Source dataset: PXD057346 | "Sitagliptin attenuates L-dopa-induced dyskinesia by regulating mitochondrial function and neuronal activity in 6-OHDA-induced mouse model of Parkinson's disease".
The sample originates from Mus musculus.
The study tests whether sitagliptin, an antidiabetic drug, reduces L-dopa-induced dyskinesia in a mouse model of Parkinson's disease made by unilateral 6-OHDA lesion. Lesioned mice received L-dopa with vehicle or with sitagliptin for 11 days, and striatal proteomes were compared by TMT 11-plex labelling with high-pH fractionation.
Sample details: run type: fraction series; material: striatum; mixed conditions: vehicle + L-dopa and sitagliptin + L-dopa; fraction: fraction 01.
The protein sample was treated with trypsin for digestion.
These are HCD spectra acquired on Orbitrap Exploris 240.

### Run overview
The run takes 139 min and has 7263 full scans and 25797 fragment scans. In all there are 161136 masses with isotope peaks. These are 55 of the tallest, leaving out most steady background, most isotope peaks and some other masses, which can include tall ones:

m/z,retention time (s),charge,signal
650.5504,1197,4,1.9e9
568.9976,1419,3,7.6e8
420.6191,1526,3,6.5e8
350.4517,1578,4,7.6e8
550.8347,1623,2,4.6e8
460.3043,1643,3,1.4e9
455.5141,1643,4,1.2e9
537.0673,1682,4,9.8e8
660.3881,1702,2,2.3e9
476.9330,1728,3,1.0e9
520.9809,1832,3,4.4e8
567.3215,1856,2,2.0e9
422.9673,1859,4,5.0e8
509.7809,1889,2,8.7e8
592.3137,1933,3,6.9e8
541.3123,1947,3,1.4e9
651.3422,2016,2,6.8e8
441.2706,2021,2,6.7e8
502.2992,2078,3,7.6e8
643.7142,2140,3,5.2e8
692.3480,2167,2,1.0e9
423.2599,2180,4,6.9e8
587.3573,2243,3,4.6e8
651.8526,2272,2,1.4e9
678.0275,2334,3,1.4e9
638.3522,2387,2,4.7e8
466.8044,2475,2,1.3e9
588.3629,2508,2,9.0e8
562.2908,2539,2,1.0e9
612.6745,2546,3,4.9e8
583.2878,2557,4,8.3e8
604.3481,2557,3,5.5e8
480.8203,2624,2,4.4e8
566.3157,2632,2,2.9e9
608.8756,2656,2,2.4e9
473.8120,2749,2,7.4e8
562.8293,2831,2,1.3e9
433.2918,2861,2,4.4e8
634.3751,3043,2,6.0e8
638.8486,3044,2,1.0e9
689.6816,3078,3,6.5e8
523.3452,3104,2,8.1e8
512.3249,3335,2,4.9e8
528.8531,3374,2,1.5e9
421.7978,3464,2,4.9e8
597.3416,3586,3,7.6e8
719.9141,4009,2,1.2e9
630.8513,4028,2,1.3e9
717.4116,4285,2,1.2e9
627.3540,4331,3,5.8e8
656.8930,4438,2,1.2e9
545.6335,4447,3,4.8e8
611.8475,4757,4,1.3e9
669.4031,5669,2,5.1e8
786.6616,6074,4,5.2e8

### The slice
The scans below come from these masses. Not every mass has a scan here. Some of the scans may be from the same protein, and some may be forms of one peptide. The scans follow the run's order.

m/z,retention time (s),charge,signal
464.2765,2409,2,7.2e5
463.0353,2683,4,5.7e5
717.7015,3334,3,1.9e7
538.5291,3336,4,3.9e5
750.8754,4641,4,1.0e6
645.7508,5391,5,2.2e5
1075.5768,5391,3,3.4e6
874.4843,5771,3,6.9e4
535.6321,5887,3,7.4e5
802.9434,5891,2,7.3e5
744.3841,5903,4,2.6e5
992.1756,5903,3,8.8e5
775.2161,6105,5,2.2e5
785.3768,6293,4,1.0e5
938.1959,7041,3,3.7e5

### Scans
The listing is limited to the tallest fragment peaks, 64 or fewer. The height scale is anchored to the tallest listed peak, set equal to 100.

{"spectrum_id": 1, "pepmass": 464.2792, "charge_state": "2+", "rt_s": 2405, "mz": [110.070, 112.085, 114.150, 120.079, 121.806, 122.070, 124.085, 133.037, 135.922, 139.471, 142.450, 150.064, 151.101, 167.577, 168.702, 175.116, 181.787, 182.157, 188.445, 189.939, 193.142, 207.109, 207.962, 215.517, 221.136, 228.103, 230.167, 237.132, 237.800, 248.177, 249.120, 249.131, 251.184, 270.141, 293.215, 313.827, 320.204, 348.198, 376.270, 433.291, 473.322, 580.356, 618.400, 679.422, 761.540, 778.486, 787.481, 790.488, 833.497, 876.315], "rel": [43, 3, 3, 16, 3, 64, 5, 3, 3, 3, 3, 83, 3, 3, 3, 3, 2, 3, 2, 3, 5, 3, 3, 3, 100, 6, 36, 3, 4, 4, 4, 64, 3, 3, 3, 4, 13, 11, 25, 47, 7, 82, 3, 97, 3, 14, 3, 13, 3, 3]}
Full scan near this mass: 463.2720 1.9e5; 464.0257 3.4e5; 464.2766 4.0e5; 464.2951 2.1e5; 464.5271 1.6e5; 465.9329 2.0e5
Candidates, best first: not identified

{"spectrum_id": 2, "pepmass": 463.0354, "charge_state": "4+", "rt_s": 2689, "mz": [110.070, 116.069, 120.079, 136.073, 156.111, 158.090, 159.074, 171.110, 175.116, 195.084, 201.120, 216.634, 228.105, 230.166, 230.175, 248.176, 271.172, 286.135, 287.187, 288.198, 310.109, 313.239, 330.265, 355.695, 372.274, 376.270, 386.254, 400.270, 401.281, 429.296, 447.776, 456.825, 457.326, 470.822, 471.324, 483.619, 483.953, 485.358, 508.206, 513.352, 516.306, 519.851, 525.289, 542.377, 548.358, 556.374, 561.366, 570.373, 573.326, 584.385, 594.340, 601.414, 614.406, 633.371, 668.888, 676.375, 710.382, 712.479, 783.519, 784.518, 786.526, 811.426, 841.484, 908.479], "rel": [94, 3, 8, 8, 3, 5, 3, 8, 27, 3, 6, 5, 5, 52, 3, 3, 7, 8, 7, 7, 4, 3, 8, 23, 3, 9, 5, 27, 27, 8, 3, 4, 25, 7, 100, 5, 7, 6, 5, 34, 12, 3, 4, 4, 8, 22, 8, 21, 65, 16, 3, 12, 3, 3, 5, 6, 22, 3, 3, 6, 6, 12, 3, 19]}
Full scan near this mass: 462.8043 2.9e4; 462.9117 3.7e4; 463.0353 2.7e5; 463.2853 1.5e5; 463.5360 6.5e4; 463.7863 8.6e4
Candidates, best first:
* (+229.16)-GLLAK(+229.16)PTHGDIIR: 0.99
Assignments: 175.116 (y1), 288.198 (y2), 401.281 (y3), 516.306 (y4), 573.326 (y5), 710.382 (y6), 355.695 (y6++), 811.426 (y7), 908.479 (y8), 633.371 (y9++), 668.888 (y10++), 483.953 (y11+++), 287.187 (b1), 400.270 (b2), 513.352 (b3), 584.385 (b4), 471.324 (b5++), 519.851 (b6++), 570.373 (b7++), 483.619 (b10+++), 158.090 (y1-NH3), 271.172 (y2-NH3), 561.366 (b7-H2O++), 372.274 (a2), 485.358 (a3), 195.084 (int(HG)), 286.135 (int(GDI)), 310.109 (int(HGD)), 429.296 (int(AK(+229.16))), 508.206 (int(PTHGD)), 542.377 (int(LAK(+229.16))), 110.070 (imm H), 230.166 (cleaved tag)

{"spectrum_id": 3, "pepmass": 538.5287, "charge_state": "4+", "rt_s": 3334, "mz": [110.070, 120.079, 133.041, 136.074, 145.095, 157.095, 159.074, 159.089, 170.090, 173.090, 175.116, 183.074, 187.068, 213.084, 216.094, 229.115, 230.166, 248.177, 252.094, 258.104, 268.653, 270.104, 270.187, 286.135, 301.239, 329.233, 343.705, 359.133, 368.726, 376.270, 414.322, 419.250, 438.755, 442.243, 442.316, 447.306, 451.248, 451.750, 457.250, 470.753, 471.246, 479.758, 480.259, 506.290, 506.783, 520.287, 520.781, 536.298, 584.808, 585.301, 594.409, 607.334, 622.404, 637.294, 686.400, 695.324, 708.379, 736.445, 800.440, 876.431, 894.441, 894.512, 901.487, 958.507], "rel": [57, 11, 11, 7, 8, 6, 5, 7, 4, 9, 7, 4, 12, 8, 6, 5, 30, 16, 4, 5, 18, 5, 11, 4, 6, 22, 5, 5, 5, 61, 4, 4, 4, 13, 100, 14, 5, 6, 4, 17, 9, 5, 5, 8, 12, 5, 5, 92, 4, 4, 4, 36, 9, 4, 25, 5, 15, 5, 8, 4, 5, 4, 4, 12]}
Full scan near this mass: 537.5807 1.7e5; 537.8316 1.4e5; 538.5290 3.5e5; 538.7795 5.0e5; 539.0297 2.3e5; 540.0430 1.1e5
Candidates, best first:
* (+229.16)-VLPM(+15.99)NTGVEAGETAC(+57.02)K(+229.16): 0.99
Assignments: 376.270 (y1), 536.298 (y2), 268.653 (y2++), 607.334 (y3), 708.379 (y4), 894.441 (y6), 329.233 (b1), 442.316 (b2), 686.400 (b4), 800.440 (b5), 901.487 (b6), 958.507 (b7), 876.431 (y6-H2O), 622.404 (b4-CH4SO), 736.445 (b5-CH4SO), 894.512 (b7-CH4SO), 301.239 (a1), 414.322 (a2), 145.095 (int(TA-CO)), 157.095 (int(GV)), 159.074 (int(TG)), 173.090 (int(TA)), 187.068 (int(GE)), 216.094 (int(NT)), 229.115 (int(VE)), 258.104 (int(EAG)), 286.135 (int(GVE)), 359.133 (int(PM(+15.99)N)), 133.041 (imm C(cam)), 230.166 (cleaved tag)

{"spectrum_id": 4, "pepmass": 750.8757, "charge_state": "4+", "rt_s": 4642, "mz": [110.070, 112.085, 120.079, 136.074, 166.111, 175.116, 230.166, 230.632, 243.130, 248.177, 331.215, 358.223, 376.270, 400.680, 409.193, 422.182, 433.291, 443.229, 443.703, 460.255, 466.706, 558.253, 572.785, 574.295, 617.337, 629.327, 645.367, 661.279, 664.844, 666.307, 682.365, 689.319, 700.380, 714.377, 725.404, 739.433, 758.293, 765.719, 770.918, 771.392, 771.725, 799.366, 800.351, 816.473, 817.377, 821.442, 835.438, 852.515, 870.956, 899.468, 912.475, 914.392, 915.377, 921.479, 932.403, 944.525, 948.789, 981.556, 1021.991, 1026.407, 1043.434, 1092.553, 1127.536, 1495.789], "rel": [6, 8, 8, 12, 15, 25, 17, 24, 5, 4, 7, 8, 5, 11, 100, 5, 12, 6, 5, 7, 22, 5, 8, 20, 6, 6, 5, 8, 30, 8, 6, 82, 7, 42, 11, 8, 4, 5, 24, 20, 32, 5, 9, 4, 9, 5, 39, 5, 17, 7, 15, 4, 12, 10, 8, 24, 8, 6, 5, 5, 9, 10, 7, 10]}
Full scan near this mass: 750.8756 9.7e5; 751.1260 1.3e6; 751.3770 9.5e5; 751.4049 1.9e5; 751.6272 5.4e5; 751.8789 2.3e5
Candidates, best first:
* (+229.16)-QTDDLRGEIAVLEATVQN(+0.98)NQDERR: 0.99
Assignments: 175.116 (y1), 331.215 (y2), 166.111 (y2++), 460.255 (y3), 230.632 (y3++), 817.377 (y6), 409.193 (y6++), 932.403 (y7), 466.706 (y7++), 666.307 (y11++), 1021.991 (y18++), 771.392 (y20+++), 358.223 (b1), 574.295 (b3), 689.319 (b4), 572.785 (b8++), 629.327 (b9++), 664.844 (b10++), 714.377 (b11++), 770.918 (b12++), 835.438 (b13++), 870.956 (b14++), 921.479 (b15++), 1092.553 (b18++), 443.229 (y3-NH3), 558.253 (y4-NH3), 799.366 (y6-H2O), 800.351 (y6-NH3), 400.680 (y6-NH3++), 914.392 (y7-H2O), 915.377 (y7-NH3), 1043.434 (y8-NH3), 1127.536 (b8-NH3), 912.475 (b15-H2O++), 243.130 (int(EI)), 112.085 (imm R-NH3), 230.166 (cleaved tag), 771.725 (y20+++ 13C)

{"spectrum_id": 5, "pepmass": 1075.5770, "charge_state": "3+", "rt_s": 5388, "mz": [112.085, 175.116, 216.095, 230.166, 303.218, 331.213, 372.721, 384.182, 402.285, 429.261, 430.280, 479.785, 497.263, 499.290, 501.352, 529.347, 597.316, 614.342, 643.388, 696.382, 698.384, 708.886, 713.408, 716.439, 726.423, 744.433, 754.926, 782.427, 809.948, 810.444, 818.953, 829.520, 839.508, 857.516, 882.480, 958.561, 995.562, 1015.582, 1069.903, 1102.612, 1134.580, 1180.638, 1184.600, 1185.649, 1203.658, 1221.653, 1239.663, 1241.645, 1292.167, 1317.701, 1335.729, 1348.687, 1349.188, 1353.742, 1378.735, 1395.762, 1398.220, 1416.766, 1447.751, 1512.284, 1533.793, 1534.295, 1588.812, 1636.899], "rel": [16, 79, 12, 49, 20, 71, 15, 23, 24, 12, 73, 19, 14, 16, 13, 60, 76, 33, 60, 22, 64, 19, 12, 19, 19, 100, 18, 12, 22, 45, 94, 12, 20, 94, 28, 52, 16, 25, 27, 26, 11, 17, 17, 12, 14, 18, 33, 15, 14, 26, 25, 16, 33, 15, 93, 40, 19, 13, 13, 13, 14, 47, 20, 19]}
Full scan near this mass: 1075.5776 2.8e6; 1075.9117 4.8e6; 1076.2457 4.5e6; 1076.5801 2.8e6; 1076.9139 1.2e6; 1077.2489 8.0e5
Candidates, best first:
* (+229.16)-TVVNTITGSTNVGDQLPTGQLSVVPWRR: 0.99
Assignments: 175.116 (y1), 614.342 (y4), 713.408 (y5), 1395.762 (y12), 698.384 (y12++), 754.926 (y13++), 1636.899 (y14), 818.953 (y14++), 1184.600 (y22++), 1348.687 (y25++), 1398.220 (y26++), 1447.751 (y27++), 331.213 (b1), 430.280 (b2), 529.347 (b3), 643.388 (b4), 744.433 (b5), 857.516 (b6), 958.561 (b7), 1015.582 (b8), 1102.612 (b9), 1203.658 (b10), 1317.701 (b11), 1416.766 (b12), 1588.812 (b14), 597.316 (y4-NH3), 696.382 (y5-NH3), 882.480 (y7-NH3), 995.562 (y8-NH3), 1180.638 (y10-NH3), 1378.735 (y12-NH3), 809.948 (y14-H2O++), 810.444 (y14-NH3++), 726.423 (b5-H2O), 839.508 (b6-H2O), 1185.649 (b10-H2O), 303.218 (a1), 402.285 (a2), 501.352 (a3), 716.439 (a5), 829.520 (a6), 1069.903 (prec-NH3+++), 216.095 (int(NT)), 384.182 (int(PTGQ)), 497.263 (int(PTGQL)), 112.085 (imm R-NH3), 230.166 (cleaved tag), 1349.188 (y25++ 13C)

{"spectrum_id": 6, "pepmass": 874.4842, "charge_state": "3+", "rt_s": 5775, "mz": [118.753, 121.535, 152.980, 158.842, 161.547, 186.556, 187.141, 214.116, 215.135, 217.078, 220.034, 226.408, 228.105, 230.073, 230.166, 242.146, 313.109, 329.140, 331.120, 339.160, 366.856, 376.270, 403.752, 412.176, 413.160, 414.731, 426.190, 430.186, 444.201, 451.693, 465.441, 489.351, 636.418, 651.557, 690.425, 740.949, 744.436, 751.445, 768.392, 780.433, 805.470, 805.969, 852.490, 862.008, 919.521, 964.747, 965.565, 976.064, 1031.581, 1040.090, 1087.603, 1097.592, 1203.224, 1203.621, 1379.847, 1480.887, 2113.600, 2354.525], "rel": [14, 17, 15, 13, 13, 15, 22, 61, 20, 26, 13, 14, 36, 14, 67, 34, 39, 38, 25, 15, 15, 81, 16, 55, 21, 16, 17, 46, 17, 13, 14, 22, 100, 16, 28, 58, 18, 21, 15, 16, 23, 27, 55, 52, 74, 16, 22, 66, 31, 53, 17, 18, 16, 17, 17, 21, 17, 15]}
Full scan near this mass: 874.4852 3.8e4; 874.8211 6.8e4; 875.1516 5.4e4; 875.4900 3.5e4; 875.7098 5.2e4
Candidates, best first:
* VNDTIQIDLETGK(+229.16)ITDFIK(+229.16): 0.99
Assignments: 376.270 (y1), 489.351 (y2), 636.418 (y3), 751.445 (y4), 852.490 (y5), 965.565 (y6), 1379.847 (y8), 690.425 (y8++), 1480.887 (y9), 740.949 (y9++), 805.470 (y10++), 862.008 (y11++), 919.521 (y12++), 976.064 (y13++), 1040.090 (y14++), 214.116 (b2), 329.140 (b3), 430.186 (b4), 1031.581 (y14-NH3++), 412.176 (b4-H2O), 413.160 (b4-NH3), 187.141 (int(TI-CO)), 215.135 (int(TI)), 217.078 (int(DT)), 230.073 (int(ND)), 242.146 (int(IQ)), 313.109 (int(NDT-H2O)), 331.120 (int(NDT)), 444.201 (int(NDTI)), 230.166 (cleaved tag), 805.969 (y10++ 13C)

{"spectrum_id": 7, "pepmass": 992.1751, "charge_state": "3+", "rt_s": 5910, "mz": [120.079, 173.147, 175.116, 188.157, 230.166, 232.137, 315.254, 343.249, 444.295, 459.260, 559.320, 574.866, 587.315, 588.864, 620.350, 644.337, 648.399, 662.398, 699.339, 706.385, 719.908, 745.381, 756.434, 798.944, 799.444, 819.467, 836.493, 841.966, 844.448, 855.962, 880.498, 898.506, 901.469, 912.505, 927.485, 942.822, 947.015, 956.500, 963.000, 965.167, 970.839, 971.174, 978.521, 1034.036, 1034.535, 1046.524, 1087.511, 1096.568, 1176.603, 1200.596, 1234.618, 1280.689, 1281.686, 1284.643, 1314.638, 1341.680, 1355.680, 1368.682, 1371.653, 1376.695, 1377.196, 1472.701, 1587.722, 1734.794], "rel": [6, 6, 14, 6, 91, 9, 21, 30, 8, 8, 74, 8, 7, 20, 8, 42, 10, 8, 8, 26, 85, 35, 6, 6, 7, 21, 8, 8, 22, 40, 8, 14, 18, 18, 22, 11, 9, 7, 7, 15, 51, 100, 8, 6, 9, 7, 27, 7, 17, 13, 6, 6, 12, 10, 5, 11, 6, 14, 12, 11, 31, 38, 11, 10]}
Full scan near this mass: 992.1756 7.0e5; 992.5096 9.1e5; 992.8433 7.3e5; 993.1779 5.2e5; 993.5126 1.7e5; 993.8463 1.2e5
Candidates, best first:
* (+229.16)-ITDFIK(+229.16)FDTGNLC(+57.02)M(+15.99)VTGGANLGR: 0.99
Assignments: 175.116 (y1), 232.137 (y2), 459.260 (y4), 587.315 (y6), 644.337 (y7), 745.381 (y8), 844.448 (y9), 343.249 (b1), 444.295 (b2), 559.320 (b3), 706.385 (b4), 819.467 (b5), 588.864 (b6++), 662.398 (b7++), 719.908 (b8++), 798.944 (b10++), 855.962 (b11++), 912.505 (b12++), 927.485 (y10-CH4SO), 1087.511 (y11-CH4SO), 1200.596 (y12-CH4SO), 1314.638 (y13-CH4SO), 1371.653 (y14-CH4SO), 1472.701 (y15-CH4SO), 1587.722 (y16-CH4SO), 1734.794 (y17-CH4SO), 315.254 (a1), 970.839 (prec-CH4SO+++), 620.350 (int(K(+229.16)FD)), 120.079 (imm F), 230.166 (cleaved tag), 799.444 (b10++ 13C), 971.174 (prec-CH4SO+++ 13C)

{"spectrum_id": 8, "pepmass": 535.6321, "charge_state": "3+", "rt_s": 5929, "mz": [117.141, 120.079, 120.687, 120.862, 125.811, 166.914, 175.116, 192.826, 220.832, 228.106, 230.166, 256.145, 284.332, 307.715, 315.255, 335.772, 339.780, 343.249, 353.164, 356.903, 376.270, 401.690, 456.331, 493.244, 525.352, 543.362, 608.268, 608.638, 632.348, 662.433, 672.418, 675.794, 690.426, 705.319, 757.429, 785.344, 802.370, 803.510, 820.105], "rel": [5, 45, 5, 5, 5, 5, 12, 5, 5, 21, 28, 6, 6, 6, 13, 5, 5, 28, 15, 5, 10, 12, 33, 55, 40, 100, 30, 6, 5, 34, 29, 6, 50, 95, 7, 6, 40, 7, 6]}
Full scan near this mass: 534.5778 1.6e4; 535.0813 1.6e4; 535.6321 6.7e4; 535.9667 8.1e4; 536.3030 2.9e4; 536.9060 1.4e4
Candidates, best first:
* (+229.16)-ILSFIPPDGNFR: 0.99
Assignments: 175.116 (y1), 493.244 (y4), 608.268 (y5), 705.319 (y6), 353.164 (y6++), 802.370 (y7), 401.690 (y7++), 343.249 (b1), 456.331 (b2), 543.362 (b3), 690.426 (b4), 803.510 (b5), 785.344 (y7-NH3), 525.352 (b3-H2O), 672.418 (b4-H2O), 315.255 (a1), 662.433 (a4), 120.079 (imm F), 230.166 (cleaved tag)

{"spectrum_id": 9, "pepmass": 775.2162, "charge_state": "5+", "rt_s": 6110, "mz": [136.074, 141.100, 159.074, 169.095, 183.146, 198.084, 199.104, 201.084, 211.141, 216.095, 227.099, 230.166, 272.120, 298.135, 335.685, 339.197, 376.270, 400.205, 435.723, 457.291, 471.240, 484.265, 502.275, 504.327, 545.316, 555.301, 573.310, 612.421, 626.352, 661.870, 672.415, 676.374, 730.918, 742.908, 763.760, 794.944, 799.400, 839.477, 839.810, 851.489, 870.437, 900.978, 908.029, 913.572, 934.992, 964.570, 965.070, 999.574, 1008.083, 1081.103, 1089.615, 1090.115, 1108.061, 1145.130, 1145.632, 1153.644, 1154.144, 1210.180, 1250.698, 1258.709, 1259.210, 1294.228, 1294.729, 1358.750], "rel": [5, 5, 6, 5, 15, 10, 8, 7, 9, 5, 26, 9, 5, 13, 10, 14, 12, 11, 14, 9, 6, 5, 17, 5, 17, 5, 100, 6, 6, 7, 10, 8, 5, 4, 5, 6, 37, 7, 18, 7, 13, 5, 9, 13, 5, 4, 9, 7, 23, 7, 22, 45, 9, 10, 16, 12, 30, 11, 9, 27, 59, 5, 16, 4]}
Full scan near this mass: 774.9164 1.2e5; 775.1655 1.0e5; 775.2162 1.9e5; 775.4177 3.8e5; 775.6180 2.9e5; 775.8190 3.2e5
Candidates, best first:
* (+229.16)-AGGSAPEAAGSAEAPLQYSLLLQYLVGDK(+229.16)RQPR: 0.99
Assignments: 913.572 (y5), 457.291 (y5++), 730.918 (y10++), 794.944 (y11++), 851.489 (y12++), 908.029 (y13++), 964.570 (y14++), 1008.083 (y15++), 1089.615 (y16++), 1153.644 (y17++), 1210.180 (y18++), 1258.709 (y19++), 839.477 (y19+++), 1294.228 (y20++), 1358.750 (y21++), 502.275 (b4), 573.310 (b5), 799.400 (b7), 870.437 (b8), 999.574 (y15-NH3++), 1081.103 (y16-NH3++), 1145.130 (y17-NH3++), 484.265 (b4-H2O), 555.301 (b5-H2O), 545.316 (a5), 141.100 (int(AP-CO)), 159.074 (int(SA)), 169.095 (int(AP)), 183.146 (int(PL-CO)), 198.084 (int(GSA-H2O)), 199.104 (int(PE-CO)), 201.084 (int(EA)), 211.141 (int(PL)), 216.095 (int(GSA)), 227.099 (int(PE)), 272.120 (int(EAA)), 298.135 (int(APE)), 339.197 (int(PLQ)), 136.074 (imm Y), 230.166 (cleaved tag), 839.810 (y19+++ 13C), 965.070 (y14++ 13C), 1090.115 (y16++ 13C), 1145.632 (y17-NH3++ 13C), 1154.144 (y17++ 13C), 1259.210 (y19++ 13C)

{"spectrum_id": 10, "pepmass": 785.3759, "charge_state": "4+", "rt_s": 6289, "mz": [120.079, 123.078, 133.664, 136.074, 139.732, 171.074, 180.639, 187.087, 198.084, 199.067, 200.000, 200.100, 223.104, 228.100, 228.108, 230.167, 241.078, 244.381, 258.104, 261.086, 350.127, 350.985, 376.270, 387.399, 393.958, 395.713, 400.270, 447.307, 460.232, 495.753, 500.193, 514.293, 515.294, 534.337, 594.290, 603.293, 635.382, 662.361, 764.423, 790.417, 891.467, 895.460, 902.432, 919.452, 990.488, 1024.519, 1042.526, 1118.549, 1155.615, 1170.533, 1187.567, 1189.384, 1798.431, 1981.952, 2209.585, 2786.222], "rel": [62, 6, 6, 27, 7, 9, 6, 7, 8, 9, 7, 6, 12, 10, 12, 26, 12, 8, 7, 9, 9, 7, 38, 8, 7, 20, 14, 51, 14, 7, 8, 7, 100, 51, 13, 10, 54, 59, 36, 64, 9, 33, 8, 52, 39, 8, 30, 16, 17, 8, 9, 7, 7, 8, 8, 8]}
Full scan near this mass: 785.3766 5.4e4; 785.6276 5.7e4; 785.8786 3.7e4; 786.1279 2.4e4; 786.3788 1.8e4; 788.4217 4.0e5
Candidates, best first:
* (+229.16)-AVDFQEAQSYADDNSLLFMETSAK(+229.16): 0.99
Assignments: 376.270 (y1), 447.307 (y2), 534.337 (y3), 635.382 (y4), 764.423 (y5), 895.460 (y6), 1042.526 (y7), 1155.615 (y8), 400.270 (b2), 515.294 (b3), 662.361 (b4), 790.417 (b5), 919.452 (b6), 990.488 (b7), 1118.549 (b8), 1024.519 (y7-H2O), 902.432 (b6-NH3), 1187.567 (b9-H2O), 891.467 (a6), 200.100 (int(AQ)), 258.104 (int(QE)), 261.086 (int(ME)), 350.127 (int(YAD)), 120.079 (imm F), 136.074 (imm Y), 230.167 (cleaved tag)

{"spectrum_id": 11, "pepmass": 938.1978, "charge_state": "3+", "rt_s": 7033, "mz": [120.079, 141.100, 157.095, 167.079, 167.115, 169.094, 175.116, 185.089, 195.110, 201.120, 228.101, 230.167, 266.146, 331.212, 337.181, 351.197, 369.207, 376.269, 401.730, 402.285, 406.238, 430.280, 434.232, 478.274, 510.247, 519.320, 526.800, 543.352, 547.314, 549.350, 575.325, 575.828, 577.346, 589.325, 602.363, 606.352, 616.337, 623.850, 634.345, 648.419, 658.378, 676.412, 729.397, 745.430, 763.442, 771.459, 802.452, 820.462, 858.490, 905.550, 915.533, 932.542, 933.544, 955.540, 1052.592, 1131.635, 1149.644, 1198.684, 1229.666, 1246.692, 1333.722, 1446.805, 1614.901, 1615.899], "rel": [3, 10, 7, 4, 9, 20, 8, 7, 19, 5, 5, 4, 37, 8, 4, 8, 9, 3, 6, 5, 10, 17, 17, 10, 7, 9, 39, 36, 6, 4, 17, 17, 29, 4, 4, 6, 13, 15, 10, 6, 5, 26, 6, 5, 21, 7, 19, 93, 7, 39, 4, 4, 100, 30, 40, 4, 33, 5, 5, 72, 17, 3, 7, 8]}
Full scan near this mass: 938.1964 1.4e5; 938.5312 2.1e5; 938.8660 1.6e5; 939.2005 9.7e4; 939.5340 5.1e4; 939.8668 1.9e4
Candidates, best first:
* (+229.16)-TVFVSGLPPAPALSPPPPSLDLAALR: 0.99
Assignments: 175.116 (y1), 543.352 (y5), 658.378 (y6), 771.459 (y7), 858.490 (y8), 955.540 (y9), 478.274 (y9++), 1052.592 (y10), 526.800 (y10++), 1149.644 (y11), 575.325 (y11++), 1246.692 (y12), 623.850 (y12++), 1333.722 (y13), 1446.805 (y14), 1614.901 (y16), 331.212 (b1), 430.280 (b2), 577.346 (b3), 676.412 (b4), 763.442 (b5), 820.462 (b6), 933.544 (b7), 1198.684 (b10), 1131.635 (y11-H2O), 1229.666 (y12-NH3), 745.430 (b5-H2O), 802.452 (b6-H2O), 915.533 (b7-H2O), 402.285 (a2), 549.350 (a3), 648.419 (a4), 905.550 (a7), 141.100 (int(PA-CO)), 157.095 (int(SP-CO)), 167.079 (int(SP-H2O)), 167.115 (int(PP-CO)), 169.094 (int(PA)), 185.089 (int(SP)), 195.110 (int(PP)), 201.120 (int(LS)), 266.146 (int(PPA)), 337.181 (int(PAPA)), 369.207 (int(PALS)), 434.232 (int(PPAPA)), 510.247 (int(PPSLD)), 547.314 (int(PPAPAL)), 589.325 (int(PPPPSL)), 120.079 (imm F), 230.167 (cleaved tag), 575.828 (y11++ 13C), 1615.899 (y16 13C)

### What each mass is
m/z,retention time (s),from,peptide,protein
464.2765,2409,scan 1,unknown,-
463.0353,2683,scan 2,(+229.16)-GLLAK(+229.16)PTHGDIIR,Oat
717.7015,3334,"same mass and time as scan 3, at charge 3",(+229.16)-VLPM(+15.99)NTGVEAGETAC(+57.02)K(+229.16),Oat
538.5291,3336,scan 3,(+229.16)-VLPM(+15.99)NTGVEAGETAC(+57.02)K(+229.16),Oat
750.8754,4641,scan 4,(+229.16)-QTDDLRGEIAVLEATVQN(+0.98)NQDERR,Eea1
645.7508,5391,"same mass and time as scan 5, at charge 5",(+229.16)-TVVNTITGSTNVGDQLPTGQLSVVPWRR,Ap3m2
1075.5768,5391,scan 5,(+229.16)-TVVNTITGSTNVGDQLPTGQLSVVPWRR,Ap3m2
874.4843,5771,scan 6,VNDTIQIDLETGK(+229.16)ITDFIK(+229.16),Rps4x
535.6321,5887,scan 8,(+229.16)-ILSFIPPDGNFR,Ap3m2
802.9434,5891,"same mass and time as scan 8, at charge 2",(+229.16)-ILSFIPPDGNFR,Ap3m2
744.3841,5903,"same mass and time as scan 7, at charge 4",(+229.16)-ITDFIK(+229.16)FDTGNLC(+57.02)M(+15.99)VTGGANLGR,Rps4x
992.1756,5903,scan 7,(+229.16)-ITDFIK(+229.16)FDTGNLC(+57.02)M(+15.99)VTGGANLGR,Rps4x
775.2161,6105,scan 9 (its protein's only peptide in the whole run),(+229.16)-AGGSAPEAAGSAEAPLQYSLLLQYLVGDK(+229.16)RQPR,Timm22 (rests on one peptide)
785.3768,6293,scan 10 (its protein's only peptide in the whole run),(+229.16)-AVDFQEAQSYADDNSLLFMETSAK(+229.16),Rab5a (rests on one peptide)
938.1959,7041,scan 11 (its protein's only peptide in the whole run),(+229.16)-TVFVSGLPPAPALSPPPPSLDLAALR,Mrps30 (rests on one peptide)

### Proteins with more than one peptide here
- Scans 2 and 3: 2 peptides of Ornithine aminotransferase, mitochondrial (Oat, P29758). These scans cover residues 136-151 and 401-413 of its 439 residues.
- Scans 5 and 8: 2 peptides of AP-3 complex subunit mu-2 (Ap3m2, Q8R2R9). These scans cover residues 142-169 and 247-258 of its 418 residues.
- Scans 6 and 7: 2 peptides of Small ribosomal subunit protein eS4 (Rps4x, P62702). These scans cover residues 156-191 of its 263 residues.